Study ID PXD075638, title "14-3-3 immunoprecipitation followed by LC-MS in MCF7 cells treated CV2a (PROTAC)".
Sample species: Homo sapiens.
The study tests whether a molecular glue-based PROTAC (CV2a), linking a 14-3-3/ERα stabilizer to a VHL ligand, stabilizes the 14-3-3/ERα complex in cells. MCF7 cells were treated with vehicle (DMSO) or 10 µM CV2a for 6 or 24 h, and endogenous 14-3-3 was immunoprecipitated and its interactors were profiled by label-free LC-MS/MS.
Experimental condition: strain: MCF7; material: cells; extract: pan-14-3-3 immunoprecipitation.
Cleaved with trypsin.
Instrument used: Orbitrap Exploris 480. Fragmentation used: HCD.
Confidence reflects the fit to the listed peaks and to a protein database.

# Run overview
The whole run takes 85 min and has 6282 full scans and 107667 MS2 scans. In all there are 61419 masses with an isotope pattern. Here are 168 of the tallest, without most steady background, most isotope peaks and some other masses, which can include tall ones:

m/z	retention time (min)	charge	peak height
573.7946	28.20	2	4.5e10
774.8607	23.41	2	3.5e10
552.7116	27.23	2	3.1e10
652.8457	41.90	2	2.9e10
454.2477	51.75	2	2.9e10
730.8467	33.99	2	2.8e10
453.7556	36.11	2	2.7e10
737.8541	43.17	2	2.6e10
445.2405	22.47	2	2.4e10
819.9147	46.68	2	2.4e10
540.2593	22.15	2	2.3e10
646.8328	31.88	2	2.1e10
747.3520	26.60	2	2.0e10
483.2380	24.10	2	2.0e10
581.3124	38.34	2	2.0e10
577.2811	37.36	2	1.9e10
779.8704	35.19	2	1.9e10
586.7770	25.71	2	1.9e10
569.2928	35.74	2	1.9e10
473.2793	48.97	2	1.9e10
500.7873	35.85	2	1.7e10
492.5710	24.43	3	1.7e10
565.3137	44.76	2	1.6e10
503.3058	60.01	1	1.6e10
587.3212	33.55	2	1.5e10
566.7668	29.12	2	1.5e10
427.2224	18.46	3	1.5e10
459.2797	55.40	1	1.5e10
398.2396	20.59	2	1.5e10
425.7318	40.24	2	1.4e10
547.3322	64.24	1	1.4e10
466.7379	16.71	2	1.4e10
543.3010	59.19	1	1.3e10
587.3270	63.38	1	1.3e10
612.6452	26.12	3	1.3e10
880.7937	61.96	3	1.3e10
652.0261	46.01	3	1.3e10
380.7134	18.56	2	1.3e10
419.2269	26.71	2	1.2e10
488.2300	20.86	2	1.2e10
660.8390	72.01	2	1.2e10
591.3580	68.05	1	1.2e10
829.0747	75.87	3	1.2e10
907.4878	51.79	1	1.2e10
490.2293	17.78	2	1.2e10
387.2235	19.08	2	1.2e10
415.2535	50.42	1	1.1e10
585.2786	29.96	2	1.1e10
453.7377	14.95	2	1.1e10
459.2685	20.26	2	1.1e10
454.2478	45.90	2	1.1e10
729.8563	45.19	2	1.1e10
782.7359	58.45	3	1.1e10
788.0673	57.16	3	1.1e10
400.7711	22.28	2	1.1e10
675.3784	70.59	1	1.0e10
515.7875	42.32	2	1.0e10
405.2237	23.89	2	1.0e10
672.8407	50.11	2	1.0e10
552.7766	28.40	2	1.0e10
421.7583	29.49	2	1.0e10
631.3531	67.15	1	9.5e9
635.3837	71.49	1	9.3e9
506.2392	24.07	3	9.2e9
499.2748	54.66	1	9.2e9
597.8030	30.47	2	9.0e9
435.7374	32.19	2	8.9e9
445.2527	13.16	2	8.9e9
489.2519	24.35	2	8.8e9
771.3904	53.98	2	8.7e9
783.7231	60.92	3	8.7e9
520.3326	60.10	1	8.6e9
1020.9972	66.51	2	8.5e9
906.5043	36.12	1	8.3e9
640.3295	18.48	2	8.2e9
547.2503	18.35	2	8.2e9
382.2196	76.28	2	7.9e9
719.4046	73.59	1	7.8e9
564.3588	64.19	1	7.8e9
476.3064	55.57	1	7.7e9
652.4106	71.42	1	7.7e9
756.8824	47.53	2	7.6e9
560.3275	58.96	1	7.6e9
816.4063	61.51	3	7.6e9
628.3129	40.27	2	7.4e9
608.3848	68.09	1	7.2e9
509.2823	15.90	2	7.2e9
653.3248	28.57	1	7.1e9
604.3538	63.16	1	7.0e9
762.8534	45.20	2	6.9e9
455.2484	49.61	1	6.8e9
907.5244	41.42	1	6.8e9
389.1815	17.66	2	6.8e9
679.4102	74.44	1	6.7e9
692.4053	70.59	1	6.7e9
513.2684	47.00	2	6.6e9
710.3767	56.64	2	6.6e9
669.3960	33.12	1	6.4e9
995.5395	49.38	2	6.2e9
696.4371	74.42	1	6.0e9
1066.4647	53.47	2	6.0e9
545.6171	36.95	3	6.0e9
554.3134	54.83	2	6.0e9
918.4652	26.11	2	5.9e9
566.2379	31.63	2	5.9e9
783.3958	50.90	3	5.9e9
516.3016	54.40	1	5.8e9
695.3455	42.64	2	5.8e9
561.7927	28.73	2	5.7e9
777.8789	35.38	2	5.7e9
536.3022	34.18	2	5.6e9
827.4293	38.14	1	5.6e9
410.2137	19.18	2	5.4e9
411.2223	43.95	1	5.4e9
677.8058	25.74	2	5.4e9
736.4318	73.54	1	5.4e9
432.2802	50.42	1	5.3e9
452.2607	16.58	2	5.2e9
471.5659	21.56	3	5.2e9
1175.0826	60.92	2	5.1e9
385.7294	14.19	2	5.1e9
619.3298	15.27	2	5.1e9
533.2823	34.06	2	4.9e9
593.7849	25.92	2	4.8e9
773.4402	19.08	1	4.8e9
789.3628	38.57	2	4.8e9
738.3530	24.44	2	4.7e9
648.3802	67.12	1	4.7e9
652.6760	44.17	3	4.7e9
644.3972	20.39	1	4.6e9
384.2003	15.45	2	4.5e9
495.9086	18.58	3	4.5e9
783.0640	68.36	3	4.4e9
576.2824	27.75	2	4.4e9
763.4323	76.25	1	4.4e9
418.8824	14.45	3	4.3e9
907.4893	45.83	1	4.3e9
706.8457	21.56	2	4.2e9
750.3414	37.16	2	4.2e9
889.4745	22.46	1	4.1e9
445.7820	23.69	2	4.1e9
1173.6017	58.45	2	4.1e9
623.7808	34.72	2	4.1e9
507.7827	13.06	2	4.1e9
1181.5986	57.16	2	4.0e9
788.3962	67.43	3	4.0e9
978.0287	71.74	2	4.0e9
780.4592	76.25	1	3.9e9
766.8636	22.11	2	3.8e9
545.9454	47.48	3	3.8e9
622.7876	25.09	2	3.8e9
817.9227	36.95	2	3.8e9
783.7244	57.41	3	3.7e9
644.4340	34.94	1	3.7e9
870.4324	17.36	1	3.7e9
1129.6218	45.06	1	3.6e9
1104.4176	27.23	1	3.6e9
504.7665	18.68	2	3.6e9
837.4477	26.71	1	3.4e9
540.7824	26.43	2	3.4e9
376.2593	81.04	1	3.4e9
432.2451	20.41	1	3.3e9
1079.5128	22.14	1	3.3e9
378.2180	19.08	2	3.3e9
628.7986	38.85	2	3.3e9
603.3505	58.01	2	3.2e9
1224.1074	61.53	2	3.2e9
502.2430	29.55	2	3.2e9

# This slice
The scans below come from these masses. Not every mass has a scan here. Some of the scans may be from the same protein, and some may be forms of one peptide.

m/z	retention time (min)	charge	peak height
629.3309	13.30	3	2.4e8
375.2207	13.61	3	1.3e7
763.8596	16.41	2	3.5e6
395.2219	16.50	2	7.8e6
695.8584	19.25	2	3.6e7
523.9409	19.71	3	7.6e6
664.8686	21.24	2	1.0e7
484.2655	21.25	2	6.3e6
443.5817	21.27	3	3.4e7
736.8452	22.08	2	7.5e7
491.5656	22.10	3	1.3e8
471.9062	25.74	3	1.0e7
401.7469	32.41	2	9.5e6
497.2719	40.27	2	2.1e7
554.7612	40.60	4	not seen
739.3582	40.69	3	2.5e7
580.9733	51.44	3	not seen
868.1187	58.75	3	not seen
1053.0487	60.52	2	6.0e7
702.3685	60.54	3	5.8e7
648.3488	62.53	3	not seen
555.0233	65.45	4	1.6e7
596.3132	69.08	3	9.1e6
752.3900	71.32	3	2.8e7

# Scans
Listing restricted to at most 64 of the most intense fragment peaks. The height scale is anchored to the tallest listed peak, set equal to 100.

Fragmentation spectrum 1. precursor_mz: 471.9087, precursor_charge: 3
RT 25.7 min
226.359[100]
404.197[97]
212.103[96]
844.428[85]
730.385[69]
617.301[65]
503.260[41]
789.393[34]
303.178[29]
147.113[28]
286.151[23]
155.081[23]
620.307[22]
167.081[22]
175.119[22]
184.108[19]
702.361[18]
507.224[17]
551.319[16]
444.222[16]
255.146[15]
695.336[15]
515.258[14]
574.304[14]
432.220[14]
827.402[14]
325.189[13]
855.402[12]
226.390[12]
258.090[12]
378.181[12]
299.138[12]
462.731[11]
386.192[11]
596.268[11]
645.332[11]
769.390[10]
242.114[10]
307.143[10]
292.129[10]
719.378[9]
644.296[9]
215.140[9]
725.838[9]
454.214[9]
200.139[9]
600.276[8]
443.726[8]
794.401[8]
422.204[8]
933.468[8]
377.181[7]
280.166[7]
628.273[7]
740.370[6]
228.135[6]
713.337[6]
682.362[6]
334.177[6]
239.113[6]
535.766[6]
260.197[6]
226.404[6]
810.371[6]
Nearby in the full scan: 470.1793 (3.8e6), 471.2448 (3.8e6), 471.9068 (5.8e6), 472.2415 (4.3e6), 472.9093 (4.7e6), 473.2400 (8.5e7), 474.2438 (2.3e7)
Peaks accounted for:
ion	m/z
y1 +K	147.113
y3 +C[Carbamidomethyl]A	378.181
y4 +E	507.224
y5 +I	620.307
y6 +V	719.378
y8 +DV	933.468
y9 2+ +H	535.766
b5	596.268
b6 +V	695.336
b7 +V	794.401
y2-H2O	200.139
a2	215.140
Likeliest peptide: LETHDVVIEC[Carbamidomethyl]AK [very likely]
Protein: Hamartin (TSC1, Q92574)
Probable second peptide in the scan: SRAEAESMYQIK, 3+, precursor 471.57. Ions: y2 260.197, b4 444.222, b5 515.258, y4 551.319, b6 644.296, y5 682.362, y6 769.390

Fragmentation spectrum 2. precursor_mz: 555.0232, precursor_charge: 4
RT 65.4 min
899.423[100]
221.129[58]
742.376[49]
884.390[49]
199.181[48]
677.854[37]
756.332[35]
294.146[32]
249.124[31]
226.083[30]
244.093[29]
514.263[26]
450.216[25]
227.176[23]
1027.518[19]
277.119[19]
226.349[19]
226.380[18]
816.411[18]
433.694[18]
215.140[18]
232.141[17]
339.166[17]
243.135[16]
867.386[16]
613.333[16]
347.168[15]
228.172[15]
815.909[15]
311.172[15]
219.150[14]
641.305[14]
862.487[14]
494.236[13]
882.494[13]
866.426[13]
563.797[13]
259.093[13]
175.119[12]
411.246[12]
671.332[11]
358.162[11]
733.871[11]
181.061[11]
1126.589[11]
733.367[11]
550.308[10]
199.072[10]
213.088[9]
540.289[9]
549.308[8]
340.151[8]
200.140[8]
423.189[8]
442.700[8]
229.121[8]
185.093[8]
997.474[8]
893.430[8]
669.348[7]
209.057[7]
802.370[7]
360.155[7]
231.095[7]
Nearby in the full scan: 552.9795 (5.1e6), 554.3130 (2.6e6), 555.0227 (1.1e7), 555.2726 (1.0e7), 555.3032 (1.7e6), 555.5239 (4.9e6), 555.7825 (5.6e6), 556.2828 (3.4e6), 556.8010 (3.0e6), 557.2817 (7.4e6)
Peaks accounted for:
ion	m/z
y1 +R	175.119
y3 +HV	411.246
y4 +E	540.289
y5 +M	671.332
y6 +M	802.370
y7 +P	899.423
y7 2+	450.216
y8 +K	1027.518
y8 2+	514.263
y9 +V	1126.589
y9 2+	563.797
y10 2+ +V	613.333
y11 2+ +E	677.854
y12 2+ +E	742.376
y13 2+ +F	815.909
y14 2+ +T	866.426
b2 +EN	244.093
y12-H2O 2+	733.367
b2-H2O	226.083
b3-H2O	339.166
b3-NH3	340.151
internal-ET-H2O	213.088
internal-LE-CO	215.140
internal-TF-CO	221.129
internal-VK	228.172
internal-ET	231.095
internal-LE	243.135
internal-TF	249.124
internal-EE	259.093
internal-FE	277.119
internal-EEV	358.162
y12-H2O 2+ iso1	733.871
y13 2+ iso1	816.411
Likeliest peptide: ENLETFEEVVKPMMEHVR [near certain]
Protein: Hamartin (TSC1, Q92574)

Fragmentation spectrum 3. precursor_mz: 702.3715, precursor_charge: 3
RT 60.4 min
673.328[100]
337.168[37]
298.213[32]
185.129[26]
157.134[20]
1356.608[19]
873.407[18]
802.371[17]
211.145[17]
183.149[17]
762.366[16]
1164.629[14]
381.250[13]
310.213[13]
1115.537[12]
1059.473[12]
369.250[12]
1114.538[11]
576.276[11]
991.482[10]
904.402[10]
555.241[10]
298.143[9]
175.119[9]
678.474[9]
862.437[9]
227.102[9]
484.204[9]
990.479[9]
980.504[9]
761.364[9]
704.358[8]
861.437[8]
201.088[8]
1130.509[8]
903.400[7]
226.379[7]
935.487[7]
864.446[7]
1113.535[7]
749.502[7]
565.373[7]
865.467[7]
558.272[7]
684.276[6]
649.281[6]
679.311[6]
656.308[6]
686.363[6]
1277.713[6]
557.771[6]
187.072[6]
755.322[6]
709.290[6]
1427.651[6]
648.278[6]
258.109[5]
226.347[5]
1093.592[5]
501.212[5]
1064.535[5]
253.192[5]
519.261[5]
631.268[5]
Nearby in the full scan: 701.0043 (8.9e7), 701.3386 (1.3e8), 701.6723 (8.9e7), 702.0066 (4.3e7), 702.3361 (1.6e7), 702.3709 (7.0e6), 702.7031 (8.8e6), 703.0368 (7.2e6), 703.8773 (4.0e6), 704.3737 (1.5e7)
Peaks accounted for:
ion	m/z
y1 +R	175.119
y5	576.276
y6 +P	673.328
y6 2+	337.168
y7 +E	802.371
y8 +A	873.407
y10 +GE	1059.473
y11 +A	1130.509
y13 +PE	1356.608
y14 +A	1427.651
b2 +AL	185.129
b3 +L	298.213
b4 +A	369.250
a2	157.134
internal-PL-CO	183.149
internal-GE	187.072
internal-EA	201.088
internal-PL	211.145
internal-PE	227.102
internal-QE	258.109
internal-PLV	310.213
internal-APLV	381.250
internal-PEAGE	484.204
internal-PEAGEA	555.241
Likeliest peptide: ALLAPLVAPEAGEAEPGSQER [near certain]
Protein: Kinesin light chain 2 (KLC2, Q9H0B6)

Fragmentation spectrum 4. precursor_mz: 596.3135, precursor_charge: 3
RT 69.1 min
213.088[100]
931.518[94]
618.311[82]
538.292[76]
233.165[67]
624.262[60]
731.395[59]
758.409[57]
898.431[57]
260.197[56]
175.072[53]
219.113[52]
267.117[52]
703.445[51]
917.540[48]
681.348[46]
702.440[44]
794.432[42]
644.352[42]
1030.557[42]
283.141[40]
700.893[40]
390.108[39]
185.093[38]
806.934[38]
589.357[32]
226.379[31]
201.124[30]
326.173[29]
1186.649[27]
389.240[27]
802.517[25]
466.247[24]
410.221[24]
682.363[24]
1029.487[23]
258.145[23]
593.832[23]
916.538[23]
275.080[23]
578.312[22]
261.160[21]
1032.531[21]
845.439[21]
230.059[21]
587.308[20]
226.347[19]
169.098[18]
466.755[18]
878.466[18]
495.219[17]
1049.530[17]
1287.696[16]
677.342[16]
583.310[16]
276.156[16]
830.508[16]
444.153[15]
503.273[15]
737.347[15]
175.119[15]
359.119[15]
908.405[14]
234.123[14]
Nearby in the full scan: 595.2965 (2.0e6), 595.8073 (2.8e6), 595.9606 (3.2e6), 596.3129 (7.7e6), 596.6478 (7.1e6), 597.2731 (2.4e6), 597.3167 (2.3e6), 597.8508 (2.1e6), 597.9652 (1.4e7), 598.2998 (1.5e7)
Peaks accounted for:
ion	m/z
y2 +LK	260.197
y3 +E	389.240
y5 +YE	681.348
y6 +I	794.432
y7 2+ +H	466.247
y8 +V	1030.557
y10 +GV	1186.649
y10 2+	593.832
y11 +T	1287.696
y11 2+	644.352
y12 2+ +L	700.893
y13 2+ +D	758.409
y14 2+ +P	806.934
y14 3+	538.292
b2 +SS	175.072
internal-TGV	258.145
internal-PDL	326.173
internal-PDLTGV	583.310
Likeliest peptide: SSPDLTGVVHIYEELK [near certain]
Protein: TOM1-like protein 2 (TOM1L2, Q6ZVM7)

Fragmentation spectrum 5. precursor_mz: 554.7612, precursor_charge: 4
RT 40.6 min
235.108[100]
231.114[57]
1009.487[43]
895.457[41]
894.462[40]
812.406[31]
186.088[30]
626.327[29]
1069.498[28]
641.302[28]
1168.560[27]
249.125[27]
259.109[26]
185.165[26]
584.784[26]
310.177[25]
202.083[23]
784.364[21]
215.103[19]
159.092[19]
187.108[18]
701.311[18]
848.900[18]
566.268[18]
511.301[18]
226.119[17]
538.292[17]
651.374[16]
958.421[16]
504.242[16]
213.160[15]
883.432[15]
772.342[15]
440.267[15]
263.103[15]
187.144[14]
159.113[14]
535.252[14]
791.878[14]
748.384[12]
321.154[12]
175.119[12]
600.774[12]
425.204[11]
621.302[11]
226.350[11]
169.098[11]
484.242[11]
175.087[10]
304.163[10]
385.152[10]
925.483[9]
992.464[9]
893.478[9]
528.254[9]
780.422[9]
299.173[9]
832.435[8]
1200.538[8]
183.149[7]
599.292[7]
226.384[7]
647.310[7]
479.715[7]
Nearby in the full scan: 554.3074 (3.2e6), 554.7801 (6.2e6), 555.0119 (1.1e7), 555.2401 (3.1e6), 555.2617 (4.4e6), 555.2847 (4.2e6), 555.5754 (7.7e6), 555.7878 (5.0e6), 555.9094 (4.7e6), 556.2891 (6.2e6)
Peaks accounted for:
ion	m/z
y1 +R	175.119
y2 +E	304.163
y4 +AE	504.242
y5 +H	641.302
y5 2+	321.154
y6 +M	772.342
y7 +W	958.421
y7 2+	479.715
y9 +PI	1168.560
y9 2+	584.784
y13 2+	791.878
y13 3+	528.254
y14 2+ +N	848.900
y14 3+	566.268
y15 3+ +V	599.292
y17 3+ +GS	647.310
b2-H2O	259.109
a2	249.125
immonium W	159.092
Likeliest peptide: EFGSVNGDNKPIWMHAEER [near certain]
Protein: Kinesin light chain 2 (KLC2, Q9H0B6)
Probable second peptide in the scan: DFSNMGEVYHSSYK, 3+, precursor 555.24. Ions: b2 263.103, y2 310.177, y4 484.242, y5 621.302, y6 784.364, y7 883.432, y9 1069.498, y10 1200.538

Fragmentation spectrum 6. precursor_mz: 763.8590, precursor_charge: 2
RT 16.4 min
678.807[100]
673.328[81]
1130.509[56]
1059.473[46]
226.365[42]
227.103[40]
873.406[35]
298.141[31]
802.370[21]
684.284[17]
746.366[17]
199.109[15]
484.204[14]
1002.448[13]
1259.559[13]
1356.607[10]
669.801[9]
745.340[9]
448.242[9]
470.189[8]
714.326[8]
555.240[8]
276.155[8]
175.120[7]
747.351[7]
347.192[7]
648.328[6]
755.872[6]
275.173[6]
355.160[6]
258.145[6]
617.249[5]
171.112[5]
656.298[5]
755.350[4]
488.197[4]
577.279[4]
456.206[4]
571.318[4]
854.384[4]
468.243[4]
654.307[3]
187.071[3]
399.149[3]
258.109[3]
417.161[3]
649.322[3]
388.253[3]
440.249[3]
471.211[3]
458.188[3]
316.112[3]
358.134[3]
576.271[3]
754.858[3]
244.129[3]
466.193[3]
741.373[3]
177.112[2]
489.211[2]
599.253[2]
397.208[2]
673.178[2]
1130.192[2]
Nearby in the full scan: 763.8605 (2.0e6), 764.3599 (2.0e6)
Compared with scan 3, this peptide measures about 578.39 Da lighter. The peaks in common include that scan's y1, y5, y6, y7, y8, y10, y11 and y13.
Peaks accounted for:
ion	m/z
y1 +R	175.120
y5	576.271
y6 +P	673.328
y7 +E	802.370
y8 +A	873.406
y9 +E	1002.448
y10 +G	1059.473
y11 +A	1130.509
y12 +E	1259.559
y13 +P	1356.607
y13 2+	678.807
y14 2+ +A	714.326
b2 +VA	171.112
b4 +PE	397.208
b5 +A	468.243
b7 +GE	654.307
b9 +AE	854.384
y6-NH3	656.298
y13-H2O 2+	669.801
a5	440.249
precursor-H2O 2+	754.858
precursor-NH3 2+	755.350
internal-GE	187.071
internal-PE-CO	199.109
internal-PE	227.103
internal-QE	258.109
internal-APE	298.141
internal-PEAG	355.160
internal-PEAGE	484.204
internal-PEAGEA	555.240
Likeliest peptide: VAPEAGEAEPGSQER [near certain]
Protein: Kinesin light chain 2 (KLC2, Q9H0B6)

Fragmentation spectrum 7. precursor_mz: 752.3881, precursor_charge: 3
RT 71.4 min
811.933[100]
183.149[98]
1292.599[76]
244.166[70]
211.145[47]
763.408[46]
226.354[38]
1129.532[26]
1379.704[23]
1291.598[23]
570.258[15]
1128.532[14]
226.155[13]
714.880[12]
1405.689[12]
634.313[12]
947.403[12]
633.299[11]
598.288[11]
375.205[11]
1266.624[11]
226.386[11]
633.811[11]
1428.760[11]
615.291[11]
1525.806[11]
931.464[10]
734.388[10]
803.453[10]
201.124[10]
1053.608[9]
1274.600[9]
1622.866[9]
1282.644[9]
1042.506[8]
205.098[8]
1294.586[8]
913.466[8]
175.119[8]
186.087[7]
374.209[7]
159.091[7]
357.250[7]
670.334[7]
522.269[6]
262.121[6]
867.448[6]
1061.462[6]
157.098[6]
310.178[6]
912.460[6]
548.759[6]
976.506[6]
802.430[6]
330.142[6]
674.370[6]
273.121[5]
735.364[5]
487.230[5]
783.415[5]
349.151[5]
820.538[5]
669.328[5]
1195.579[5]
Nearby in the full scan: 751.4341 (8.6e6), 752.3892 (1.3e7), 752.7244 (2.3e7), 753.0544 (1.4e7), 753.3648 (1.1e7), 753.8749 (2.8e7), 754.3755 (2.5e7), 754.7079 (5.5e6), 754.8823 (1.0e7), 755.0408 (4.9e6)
Peaks accounted for:
ion	m/z
y2 +PK	244.166
y3 +L	357.250
y9	1053.608
y12 +PYD	1428.760
y12 2+	714.880
y13 +P	1525.806
y13 2+	763.408
y14 +P	1622.866
y14 2+	811.933
y18 2+	976.506
b2 +VG	157.098
b7	633.299
y2-H2O	226.155
y15-NH3 2+	867.448
b6-H2O	487.230
b7-H2O	615.291
internal-GFG	262.121
internal-SGQ	273.121
internal-GSGQ	330.142
internal-GFGS	349.151
internal-PPPYD	570.258
Likeliest peptide: VGFGSGQPPPYDHLFEVALPK [very likely]
Protein: Hamartin (TSC1, Q92574)

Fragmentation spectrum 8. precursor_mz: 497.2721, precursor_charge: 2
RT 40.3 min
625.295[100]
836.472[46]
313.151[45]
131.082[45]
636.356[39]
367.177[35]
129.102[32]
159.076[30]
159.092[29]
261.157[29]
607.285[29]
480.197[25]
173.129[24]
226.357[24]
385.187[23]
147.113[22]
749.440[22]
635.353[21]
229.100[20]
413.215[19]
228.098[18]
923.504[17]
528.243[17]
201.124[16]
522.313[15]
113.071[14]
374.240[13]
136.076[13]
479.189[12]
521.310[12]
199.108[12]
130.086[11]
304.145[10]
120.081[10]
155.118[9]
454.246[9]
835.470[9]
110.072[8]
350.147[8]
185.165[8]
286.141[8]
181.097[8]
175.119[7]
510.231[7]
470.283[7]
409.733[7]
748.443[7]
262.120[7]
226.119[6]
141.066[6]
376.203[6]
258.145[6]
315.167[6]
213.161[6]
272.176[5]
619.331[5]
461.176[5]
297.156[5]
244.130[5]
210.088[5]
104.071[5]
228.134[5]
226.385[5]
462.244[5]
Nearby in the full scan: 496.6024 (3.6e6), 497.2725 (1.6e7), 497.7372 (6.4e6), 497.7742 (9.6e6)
Peaks accounted for:
ion	m/z
y1 +K	147.113
y2 +N	261.157
y3 +L	374.240
y4 +F	521.310
y5 +N	635.353
y6 +L	748.443
y7 +S	835.470
b2 +AS	159.076
y1-H2O	129.102
y1-NH3	130.086
y2-NH3	244.130
b2-H2O	141.066
b3-H2O	228.098
a2	131.082
internal-SLN-H2O	297.156
internal-SLN	315.167
immonium F	120.081
Likeliest peptide: ASSLNFLNK [near certain]
Protein: Kinesin light chain 2 (KLC2, Q9H0B6)

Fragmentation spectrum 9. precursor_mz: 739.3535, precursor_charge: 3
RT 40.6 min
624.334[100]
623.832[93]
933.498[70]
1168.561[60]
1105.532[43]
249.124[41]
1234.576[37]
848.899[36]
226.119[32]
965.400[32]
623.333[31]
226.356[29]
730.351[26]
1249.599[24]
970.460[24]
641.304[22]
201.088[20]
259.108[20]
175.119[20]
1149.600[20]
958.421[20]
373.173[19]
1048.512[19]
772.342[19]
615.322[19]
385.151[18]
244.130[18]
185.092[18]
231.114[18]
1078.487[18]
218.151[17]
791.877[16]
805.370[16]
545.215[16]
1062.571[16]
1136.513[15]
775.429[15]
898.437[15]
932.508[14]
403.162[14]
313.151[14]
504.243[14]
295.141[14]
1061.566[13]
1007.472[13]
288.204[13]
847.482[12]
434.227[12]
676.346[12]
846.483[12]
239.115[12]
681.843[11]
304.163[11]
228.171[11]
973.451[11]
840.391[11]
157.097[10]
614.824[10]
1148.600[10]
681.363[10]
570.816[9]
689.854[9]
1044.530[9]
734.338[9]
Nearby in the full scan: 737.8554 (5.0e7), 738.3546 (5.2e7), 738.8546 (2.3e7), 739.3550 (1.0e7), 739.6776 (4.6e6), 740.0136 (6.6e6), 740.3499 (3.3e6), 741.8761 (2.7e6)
Same neutral mass as scan 5, in a different charge state and at about the same time. The peaks in common include that scan's y2, y4, y5, y6, y7, y9, y13 2+ and y14 2+.
Peaks accounted for:
ion	m/z
y1 +R	175.119
y2 +E	304.163
y4 +AE	504.243
y5 +H	641.304
y6 +M	772.342
y7 +W	958.421
y9 +PI	1168.561
y13 2+	791.877
y14 2+ +N	848.899
y15 2+ +V	898.437
y17 2+ +GS	970.460
y14-NH3 2+	840.391
b2-H2O	259.108
b4-H2O	403.162
a2	249.124
internal-GSV-H2O	226.119
internal-GSV	244.130
Likeliest peptide: EFGSVNGDNKPIWMHAEER [very likely]
Protein: Kinesin light chain 2 (KLC2, Q9H0B6)

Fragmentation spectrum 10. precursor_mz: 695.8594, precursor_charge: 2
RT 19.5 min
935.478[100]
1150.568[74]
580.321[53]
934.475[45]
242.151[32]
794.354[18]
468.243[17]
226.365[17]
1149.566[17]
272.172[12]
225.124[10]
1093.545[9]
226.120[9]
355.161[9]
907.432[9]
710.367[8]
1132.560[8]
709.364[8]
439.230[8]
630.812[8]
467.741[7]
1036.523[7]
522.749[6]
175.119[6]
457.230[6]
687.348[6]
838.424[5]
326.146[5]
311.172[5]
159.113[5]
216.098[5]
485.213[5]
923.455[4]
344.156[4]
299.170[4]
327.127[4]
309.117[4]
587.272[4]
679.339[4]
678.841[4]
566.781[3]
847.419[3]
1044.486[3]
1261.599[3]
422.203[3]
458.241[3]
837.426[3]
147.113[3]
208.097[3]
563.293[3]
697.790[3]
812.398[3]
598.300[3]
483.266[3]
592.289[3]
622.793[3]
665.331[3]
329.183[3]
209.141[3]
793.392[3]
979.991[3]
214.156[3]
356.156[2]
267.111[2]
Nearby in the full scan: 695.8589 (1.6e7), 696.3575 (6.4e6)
Peaks accounted for:
ion	m/z
y1 +R	175.119
y2 +P	272.172
y4 +PN	483.266
y5 +P	580.321
y6 +E	709.364
y7 +Q	837.426
y8 +P	934.475
y8 2+	467.741
y11 +GGT	1149.566
b2 +LQ	242.151
b3 +G	299.170
y5-NH3	563.293
b2-NH3	225.124
b5-H2O	439.230
b7-NH3	665.331
b8-H2O	793.392
a2	214.156
precursor-NH3 2+	687.348
internal-GGT	216.098
internal-PQ	226.120
internal-QGGT	344.156
internal-PQE	355.161
Likeliest peptide: LQGGTPQEPPNPR [near certain]
Protein: Kinesin light chain 2 (KLC2, Q9H0B6)

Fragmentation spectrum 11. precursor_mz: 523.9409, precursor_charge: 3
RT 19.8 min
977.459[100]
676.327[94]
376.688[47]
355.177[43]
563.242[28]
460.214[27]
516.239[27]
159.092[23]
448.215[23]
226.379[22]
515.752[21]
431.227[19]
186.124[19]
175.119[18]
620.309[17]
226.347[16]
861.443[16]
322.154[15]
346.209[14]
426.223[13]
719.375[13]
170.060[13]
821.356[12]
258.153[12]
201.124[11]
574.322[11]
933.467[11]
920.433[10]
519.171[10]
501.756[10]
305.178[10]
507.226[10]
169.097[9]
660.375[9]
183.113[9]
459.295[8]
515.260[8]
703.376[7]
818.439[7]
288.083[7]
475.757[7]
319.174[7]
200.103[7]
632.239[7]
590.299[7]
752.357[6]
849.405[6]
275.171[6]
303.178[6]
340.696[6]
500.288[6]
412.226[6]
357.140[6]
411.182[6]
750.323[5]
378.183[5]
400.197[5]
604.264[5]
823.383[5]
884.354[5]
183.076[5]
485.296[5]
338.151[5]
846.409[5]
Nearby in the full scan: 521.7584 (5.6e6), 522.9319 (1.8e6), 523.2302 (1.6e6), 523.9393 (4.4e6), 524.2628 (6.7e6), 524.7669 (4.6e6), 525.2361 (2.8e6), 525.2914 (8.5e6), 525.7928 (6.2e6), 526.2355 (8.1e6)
Compared with scan 1, the neutral mass is about 156.10 Da heavier. Recurring here: scan 1's y3, y4, y5, y6 and y8. Shifted by that mass: that scan's b5 to 752.357 (b6 here).
Peaks accounted for:
ion	m/z
y3 +C[Carbamidomethyl]AK	378.183
y4 +E	507.226
y5 +I	620.309
y6 +V	719.375
y7 +V	818.439
y8 +D	933.467
b4	500.288
b5 2+ +H	319.174
b6 +D	752.357
b6 2+	376.688
b7 2+ +V	426.223
b8 2+ +V	475.757
y2-NH3	201.124
Likeliest peptide: RLETHDVVIEC[Carbamidomethyl]AK [near certain]
Protein: Hamartin (TSC1, Q92574)

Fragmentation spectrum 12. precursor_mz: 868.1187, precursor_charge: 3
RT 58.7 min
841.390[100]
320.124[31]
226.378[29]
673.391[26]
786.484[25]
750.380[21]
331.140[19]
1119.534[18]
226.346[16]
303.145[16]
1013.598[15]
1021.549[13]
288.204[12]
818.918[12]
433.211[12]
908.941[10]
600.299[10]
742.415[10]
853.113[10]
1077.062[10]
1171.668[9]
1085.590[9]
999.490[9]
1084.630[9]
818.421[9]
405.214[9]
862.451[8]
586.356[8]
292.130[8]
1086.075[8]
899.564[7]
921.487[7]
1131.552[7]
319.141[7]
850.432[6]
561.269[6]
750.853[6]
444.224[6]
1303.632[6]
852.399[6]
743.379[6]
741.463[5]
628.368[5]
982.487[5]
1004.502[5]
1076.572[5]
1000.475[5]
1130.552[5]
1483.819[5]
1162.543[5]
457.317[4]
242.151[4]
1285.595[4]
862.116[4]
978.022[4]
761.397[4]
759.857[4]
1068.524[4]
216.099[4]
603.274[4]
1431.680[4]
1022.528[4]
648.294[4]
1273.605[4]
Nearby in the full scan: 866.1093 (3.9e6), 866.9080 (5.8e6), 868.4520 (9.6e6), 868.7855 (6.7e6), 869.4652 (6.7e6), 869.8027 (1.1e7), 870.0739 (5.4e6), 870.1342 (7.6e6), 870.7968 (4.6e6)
Peaks accounted for:
ion	m/z
y6	786.484
y8 +QV	1013.598
y9 +A	1084.630
y10 +S	1171.668
b13	1431.680
precursor-H2O 3+	862.116
precursor-NH3 3+	862.451
Likeliest peptide: SEEIIT[Dehydrated]PVYC[Carbamidomethyl]TGVSAQVQKQRAR [long shot]; or SEEIITPVYC[Carbamidomethyl]T[Dehydrated]GVSAQVQKQRAR [long shot]; or S[Dehydrated]EEIITPVYC[Carbamidomethyl]TGVSAQVQKQRAR [long shot]; or SEE[Dehydrated]IITPVYC[Carbamidomethyl]TGVSAQVQKQRAR [long shot]
Protein: Calpain-1 catalytic subunit (CAPN1, P07384), if the peptide is right

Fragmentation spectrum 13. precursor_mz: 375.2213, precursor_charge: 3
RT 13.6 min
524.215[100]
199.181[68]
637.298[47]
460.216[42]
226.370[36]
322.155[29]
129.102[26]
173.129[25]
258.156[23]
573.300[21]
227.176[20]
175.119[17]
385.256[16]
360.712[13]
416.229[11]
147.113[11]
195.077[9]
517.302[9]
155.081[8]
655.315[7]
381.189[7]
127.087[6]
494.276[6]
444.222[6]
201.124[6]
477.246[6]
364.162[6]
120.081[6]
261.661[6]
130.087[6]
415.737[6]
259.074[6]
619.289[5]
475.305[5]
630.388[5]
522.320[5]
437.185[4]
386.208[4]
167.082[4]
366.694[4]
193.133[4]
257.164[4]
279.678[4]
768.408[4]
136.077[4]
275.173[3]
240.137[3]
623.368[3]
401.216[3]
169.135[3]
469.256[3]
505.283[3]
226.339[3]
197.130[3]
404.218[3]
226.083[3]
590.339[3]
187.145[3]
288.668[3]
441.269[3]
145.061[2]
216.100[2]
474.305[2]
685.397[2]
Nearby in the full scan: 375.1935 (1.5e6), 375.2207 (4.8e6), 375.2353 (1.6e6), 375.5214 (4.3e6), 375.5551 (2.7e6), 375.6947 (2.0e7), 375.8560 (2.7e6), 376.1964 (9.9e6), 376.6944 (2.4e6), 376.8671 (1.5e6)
Peaks accounted for:
ion	m/z
y1 +K	147.113
y2 +Q	275.173
y3 +E	404.218
y4 +L	517.302
y5 +L	630.388
b3 +KDH	381.189
b4 +L	494.276
y1-H2O	129.102
y1-NH3	130.087
y2-H2O	257.164
y3-H2O	386.208
b3-NH3	364.162
b4-NH3	477.246
b5-NH3	590.339
Likeliest peptide: KDHLLLEQK [very likely]
Protein: Hamartin (TSC1, Q92574)

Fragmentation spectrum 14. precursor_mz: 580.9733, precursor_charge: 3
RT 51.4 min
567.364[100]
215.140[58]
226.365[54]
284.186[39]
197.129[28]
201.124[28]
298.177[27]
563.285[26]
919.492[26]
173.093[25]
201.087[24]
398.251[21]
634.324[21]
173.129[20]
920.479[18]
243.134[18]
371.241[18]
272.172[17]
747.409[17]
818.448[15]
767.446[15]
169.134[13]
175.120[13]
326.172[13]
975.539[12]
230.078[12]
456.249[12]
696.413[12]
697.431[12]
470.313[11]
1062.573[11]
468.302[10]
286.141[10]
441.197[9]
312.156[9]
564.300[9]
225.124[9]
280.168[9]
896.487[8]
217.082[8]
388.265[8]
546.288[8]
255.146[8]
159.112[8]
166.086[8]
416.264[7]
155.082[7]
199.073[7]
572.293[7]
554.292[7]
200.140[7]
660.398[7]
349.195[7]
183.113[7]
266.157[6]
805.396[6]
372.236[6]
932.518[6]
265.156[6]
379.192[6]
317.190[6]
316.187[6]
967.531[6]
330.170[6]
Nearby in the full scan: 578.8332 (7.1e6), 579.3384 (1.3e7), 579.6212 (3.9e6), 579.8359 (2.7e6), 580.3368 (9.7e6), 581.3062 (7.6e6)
Peaks accounted for:
ion	m/z
y1 +R	175.120
y2 +P	272.172
y3 +V	371.241
y4 +V	470.313
y5 +P	567.364
y5 2+	284.186
y6 +E	696.413
y7 +A	767.446
y8 +E	896.487
y9 +A	967.531
b2 +EL	243.134
b3 +S	330.170
b5 +EI	572.293
y2-NH3	255.146
b2-H2O	225.124
b3-H2O	312.156
b4-H2O	441.197
b5-H2O	554.292
a2	215.140
internal-ITT-H2O	298.177
internal-ITT	316.187
internal-EPV	326.172
Likeliest peptide: ELSEITTAEAEPVVPR [near certain]
Protein: Hamartin (TSC1, Q92574)

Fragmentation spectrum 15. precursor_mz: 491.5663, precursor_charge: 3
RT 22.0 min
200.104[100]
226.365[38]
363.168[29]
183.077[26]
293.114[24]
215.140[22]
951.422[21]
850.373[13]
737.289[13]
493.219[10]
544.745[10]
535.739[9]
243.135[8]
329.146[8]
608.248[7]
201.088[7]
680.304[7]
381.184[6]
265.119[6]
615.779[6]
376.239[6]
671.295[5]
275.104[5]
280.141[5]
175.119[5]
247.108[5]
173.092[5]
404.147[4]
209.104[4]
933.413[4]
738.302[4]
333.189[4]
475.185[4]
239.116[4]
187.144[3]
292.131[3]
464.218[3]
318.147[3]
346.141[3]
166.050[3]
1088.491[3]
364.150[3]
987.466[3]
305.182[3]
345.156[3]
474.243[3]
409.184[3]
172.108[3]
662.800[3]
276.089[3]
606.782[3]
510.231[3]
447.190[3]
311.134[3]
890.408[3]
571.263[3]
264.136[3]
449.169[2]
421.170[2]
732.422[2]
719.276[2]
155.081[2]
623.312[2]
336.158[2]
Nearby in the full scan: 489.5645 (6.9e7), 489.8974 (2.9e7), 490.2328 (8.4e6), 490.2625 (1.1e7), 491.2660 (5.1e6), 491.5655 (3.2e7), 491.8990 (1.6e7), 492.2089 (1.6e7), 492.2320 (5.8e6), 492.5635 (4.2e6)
Peaks accounted for:
ion	m/z
y1 +R	175.119
y3 +AS	333.189
y4 +C[Carbamidomethyl]	493.219
y5 +D	608.248
y6 +E	737.289
y7 +L	850.373
y8 +T	951.422
y9 +H	1088.491
y9 2+	544.745
y11 2+ +AA	615.779
y12 2+ +E	680.304
b2 +LE	243.135
b6	623.312
y6-H2O	719.276
y8-H2O	933.413
y9-H2O 2+	535.739
y10-H2O 2+	571.263
y11-H2O 2+	606.782
y12-H2O 2+	671.295
a2	215.140
internal-AAH	280.141
internal-EAAH	409.184
Likeliest peptide: LEAAHTLEDC[Carbamidomethyl]ASR [near certain]
Protein: Kinesin light chain 2 (KLC2, Q9H0B6)

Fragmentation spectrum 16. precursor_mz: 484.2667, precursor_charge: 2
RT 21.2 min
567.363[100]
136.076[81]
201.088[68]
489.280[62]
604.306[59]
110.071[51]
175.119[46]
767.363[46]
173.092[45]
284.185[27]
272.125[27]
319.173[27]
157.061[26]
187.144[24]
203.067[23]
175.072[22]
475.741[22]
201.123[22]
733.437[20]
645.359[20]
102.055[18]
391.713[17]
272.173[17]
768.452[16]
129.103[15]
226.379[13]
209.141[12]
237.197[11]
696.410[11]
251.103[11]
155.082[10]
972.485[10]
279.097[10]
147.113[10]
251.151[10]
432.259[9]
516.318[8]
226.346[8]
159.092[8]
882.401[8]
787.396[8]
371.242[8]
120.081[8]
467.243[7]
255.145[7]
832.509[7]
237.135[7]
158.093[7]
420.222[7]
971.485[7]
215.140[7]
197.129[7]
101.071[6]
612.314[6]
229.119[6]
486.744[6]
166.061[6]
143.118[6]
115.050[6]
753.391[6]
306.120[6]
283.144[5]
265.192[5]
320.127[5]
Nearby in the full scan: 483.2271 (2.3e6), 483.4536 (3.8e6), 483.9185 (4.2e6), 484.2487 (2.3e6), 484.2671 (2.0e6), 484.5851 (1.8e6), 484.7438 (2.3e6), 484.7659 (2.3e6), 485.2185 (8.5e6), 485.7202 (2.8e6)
Relative to scan 14, this peptide measures about 773.38 Da lighter. Recurring here: scan 14's y1, y2, y3, y5, y5 2+ and y6.
Peaks accounted for:
ion	m/z
y1 +R	175.119
y2 +P	272.173
y3 +V	371.242
y5 +PV	567.363
y5 2+	284.185
y6 +E	696.410
b2 +AE	201.088
b3 +A	272.125
y1-NH3	158.093
y2-NH3	255.145
a2	173.092
immonium E	102.055
Likeliest peptide: AEAEPVVPR [near certain]
Protein: Hamartin (TSC1, Q92574)

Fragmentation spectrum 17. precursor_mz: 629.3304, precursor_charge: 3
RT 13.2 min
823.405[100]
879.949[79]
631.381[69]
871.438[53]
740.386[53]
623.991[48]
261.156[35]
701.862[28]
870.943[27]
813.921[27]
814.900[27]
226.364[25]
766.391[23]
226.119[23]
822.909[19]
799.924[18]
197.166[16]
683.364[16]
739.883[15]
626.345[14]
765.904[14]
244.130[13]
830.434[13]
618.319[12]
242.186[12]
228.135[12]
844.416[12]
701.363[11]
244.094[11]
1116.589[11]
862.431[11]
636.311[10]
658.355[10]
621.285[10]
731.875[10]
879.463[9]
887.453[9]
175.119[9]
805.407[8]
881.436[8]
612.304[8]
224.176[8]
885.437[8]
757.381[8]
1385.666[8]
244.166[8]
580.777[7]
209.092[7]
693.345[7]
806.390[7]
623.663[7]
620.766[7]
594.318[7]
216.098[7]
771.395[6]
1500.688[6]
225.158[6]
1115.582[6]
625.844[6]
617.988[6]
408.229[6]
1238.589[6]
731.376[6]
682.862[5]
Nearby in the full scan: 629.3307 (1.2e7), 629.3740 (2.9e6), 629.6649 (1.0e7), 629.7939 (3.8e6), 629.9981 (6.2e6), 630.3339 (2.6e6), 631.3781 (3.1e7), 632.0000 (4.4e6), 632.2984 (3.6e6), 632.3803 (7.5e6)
Peaks accounted for: no assignments
Likeliest peptide: no peptide assigned

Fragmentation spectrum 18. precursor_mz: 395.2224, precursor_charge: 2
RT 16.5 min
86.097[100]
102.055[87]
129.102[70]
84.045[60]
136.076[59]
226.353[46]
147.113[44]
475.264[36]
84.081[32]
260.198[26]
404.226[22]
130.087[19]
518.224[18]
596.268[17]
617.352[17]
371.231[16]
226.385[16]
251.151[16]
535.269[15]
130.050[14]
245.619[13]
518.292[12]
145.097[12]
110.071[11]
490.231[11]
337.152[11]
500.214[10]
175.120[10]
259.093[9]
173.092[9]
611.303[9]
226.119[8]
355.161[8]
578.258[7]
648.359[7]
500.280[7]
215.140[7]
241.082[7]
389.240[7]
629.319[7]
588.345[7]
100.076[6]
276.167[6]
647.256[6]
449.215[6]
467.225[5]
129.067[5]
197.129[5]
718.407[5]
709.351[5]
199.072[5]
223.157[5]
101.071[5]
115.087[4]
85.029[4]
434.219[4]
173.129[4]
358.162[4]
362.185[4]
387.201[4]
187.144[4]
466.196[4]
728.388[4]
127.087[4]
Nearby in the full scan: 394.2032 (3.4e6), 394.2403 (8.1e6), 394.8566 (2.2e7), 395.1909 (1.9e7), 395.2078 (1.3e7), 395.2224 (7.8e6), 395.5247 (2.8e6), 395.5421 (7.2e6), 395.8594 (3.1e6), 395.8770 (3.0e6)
Peaks accounted for: no assignments
Likeliest peptide: not identified

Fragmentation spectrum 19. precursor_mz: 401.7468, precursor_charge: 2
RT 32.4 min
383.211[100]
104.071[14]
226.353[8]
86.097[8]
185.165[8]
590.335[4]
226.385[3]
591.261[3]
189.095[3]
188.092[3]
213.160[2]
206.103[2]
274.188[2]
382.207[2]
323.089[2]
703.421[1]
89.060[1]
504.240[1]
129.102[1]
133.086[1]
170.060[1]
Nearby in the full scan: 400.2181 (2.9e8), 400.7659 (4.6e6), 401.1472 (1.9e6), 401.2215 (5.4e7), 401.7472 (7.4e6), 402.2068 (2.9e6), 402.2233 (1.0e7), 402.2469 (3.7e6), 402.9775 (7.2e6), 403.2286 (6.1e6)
Peaks accounted for:
ion	m/z
y5	590.335
y6 +L	703.421
b2 +VL	213.160
y1-H2O	129.102
a2	185.165
immonium L/I	86.097
Likeliest peptide: VLALMQK [long shot]
Protein: Calpain-1 catalytic subunit (CAPN1, P07384), if the peptide is right

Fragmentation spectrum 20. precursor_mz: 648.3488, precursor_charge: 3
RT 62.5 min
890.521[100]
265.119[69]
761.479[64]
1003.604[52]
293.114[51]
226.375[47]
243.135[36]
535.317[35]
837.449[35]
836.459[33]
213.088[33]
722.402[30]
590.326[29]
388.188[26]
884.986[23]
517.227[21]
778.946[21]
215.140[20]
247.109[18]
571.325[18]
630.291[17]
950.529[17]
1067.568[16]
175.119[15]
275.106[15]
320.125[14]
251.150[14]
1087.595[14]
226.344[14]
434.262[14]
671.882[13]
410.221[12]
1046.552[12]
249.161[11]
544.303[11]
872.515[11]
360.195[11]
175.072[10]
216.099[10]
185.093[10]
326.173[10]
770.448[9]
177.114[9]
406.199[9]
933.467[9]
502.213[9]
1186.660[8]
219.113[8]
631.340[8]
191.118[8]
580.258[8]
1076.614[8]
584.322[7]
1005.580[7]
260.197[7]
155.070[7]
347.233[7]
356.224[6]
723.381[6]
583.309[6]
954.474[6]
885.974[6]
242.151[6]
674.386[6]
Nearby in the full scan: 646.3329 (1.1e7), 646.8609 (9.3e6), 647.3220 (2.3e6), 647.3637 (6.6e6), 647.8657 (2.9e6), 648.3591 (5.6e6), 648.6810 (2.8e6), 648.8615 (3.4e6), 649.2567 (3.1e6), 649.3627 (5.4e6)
Against scan 4, the neutral mass is about 156.11 Da heavier. Shared peaks include that scan's b2. Shifted by that mass, divided by the ion's charge: that scan's y5 to 837.449 (y6 here), y6 to 950.529 (y7 here), y7 2+ to 544.303 (y8 2+ here), y8 to 1186.660 (y9 here), y10 2+ to 671.882 (y11 2+ here).
Peaks accounted for:
ion	m/z
y1 +R	175.119
y5	674.386
y6 +Y	837.449
y7 +I	950.529
y8 +H	1087.595
y8 2+	544.303
y9 +V	1186.660
y11 2+ +GV	671.882
y12 2+ +T	722.402
y13 2+ +L	778.946
y14 2+ +D	836.459
y15 2+ +P	884.986
y15 3+	590.326
b2 +SS	175.072
y6-H2O 2+	410.221
internal-PDL	326.173
internal-IYE-H2O	388.188
internal-IYE	406.199
internal-PDLTGV	583.309
Likeliest peptide: SSPDLTGVVHIYEELKR [near certain]
Protein: TOM1-like protein 2 (TOM1L2, Q6ZVM7)

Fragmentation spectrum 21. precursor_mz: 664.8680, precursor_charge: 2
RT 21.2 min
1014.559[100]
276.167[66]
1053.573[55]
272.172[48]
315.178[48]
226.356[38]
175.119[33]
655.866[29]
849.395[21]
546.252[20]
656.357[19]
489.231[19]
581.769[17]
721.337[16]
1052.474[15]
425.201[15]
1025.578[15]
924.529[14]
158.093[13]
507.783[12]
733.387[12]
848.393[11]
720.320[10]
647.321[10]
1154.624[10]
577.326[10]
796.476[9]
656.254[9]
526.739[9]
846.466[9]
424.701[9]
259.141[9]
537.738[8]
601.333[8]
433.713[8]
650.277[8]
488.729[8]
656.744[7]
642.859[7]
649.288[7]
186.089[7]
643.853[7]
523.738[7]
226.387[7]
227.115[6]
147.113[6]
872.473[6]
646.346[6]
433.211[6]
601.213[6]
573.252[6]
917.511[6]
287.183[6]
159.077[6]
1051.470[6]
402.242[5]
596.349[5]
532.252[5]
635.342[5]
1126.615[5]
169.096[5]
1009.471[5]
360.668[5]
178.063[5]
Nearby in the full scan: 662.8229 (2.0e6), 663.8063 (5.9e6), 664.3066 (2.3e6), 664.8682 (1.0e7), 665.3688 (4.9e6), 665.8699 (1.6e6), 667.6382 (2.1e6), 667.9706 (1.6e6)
Peaks accounted for:
ion	m/z
y1 +R	175.119
y2 +T	276.167
y5 +LQE	646.346
y6 +S	733.387
y7 +L	846.466
y8 +A	917.511
y9 +P	1014.559
y9 2+	507.783
b2 +AS	159.077
b3 +R	315.178
b6 +PAL	596.349
b8 +SL	796.476
b9 +Q	924.529
b10 +E	1053.573
b11 +T	1154.624
y1-NH3	158.093
y2-NH3	259.141
y10-NH3 2+	577.326
a3	287.183
a10	1025.578
precursor-H2O 2+	655.866
precursor-NH3 2+	656.357
internal-PA	169.096
Likeliest peptide: ASRPALSLQETR [near certain]
Protein: Mitogen-activated protein kinase kinase kinase 2 (MAP3K2, Q9Y2U5)

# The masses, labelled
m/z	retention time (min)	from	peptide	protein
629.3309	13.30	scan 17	not assigned	-
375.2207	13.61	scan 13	KDHLLLEQK	TSC1
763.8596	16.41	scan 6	VAPEAGEAEPGSQER	KLC2
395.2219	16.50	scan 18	not assigned	-
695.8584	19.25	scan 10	LQGGTPQEPPNPR	KLC2
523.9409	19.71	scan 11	RLETHDVVIEC[Carbamidomethyl]AK	TSC1
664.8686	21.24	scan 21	ASRPALSLQETR	MAP3K2
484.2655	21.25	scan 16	AEAEPVVPR	TSC1
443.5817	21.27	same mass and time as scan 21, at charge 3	ASRPALSLQETR	MAP3K2
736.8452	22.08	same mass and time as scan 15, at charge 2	LEAAHTLEDC[Carbamidomethyl]ASR	KLC2
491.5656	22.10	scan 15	LEAAHTLEDC[Carbamidomethyl]ASR	KLC2
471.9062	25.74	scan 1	LETHDVVIEC[Carbamidomethyl]AK	TSC1
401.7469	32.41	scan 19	VLALMQK (only a guess)	CAPN1, if the peptide is right
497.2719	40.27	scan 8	ASSLNFLNK	KLC2
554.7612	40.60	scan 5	EFGSVNGDNKPIWMHAEER	KLC2
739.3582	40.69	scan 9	EFGSVNGDNKPIWMHAEER	KLC2
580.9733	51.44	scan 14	ELSEITTAEAEPVVPR	TSC1
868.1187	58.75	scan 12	SEEIIT[Dehydrated]PVYC[Carbamidomethyl]TGVSAQVQKQRAR (only a guess)	CAPN1, if the peptide is right
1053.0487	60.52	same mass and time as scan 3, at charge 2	ALLAPLVAPEAGEAEPGSQER	KLC2
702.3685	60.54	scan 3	ALLAPLVAPEAGEAEPGSQER	KLC2
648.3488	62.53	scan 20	SSPDLTGVVHIYEELKR	TOM1L2
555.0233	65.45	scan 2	ENLETFEEVVKPMMEHVR	TSC1
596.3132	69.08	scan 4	SSPDLTGVVHIYEELK	TOM1L2
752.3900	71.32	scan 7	VGFGSGQPPPYDHLFEVALPK	TSC1

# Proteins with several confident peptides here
- Scans 1, 2, 7, 11, 13, 14 and 16: 7 peptides of Hamartin (TSC1, Q92574). These scans cover residues 211-228, 249-261, 485-500, 594-614 and 919-927 of its 1164 residues.
- Scans 3, 5, 6, 8, 9, 10 and 15: 6 peptides of Kinesin light chain 2 (KLC2, Q9H0B6). These scans cover residues 37-57, 400-418, 465-477, 564-576 and 580-588 of its 622 residues.
- Scans 4 and 20: 2 peptides of TOM1-like protein 2 (TOM1L2, Q6ZVM7). These scans cover residues 130-146 of its 507 residues.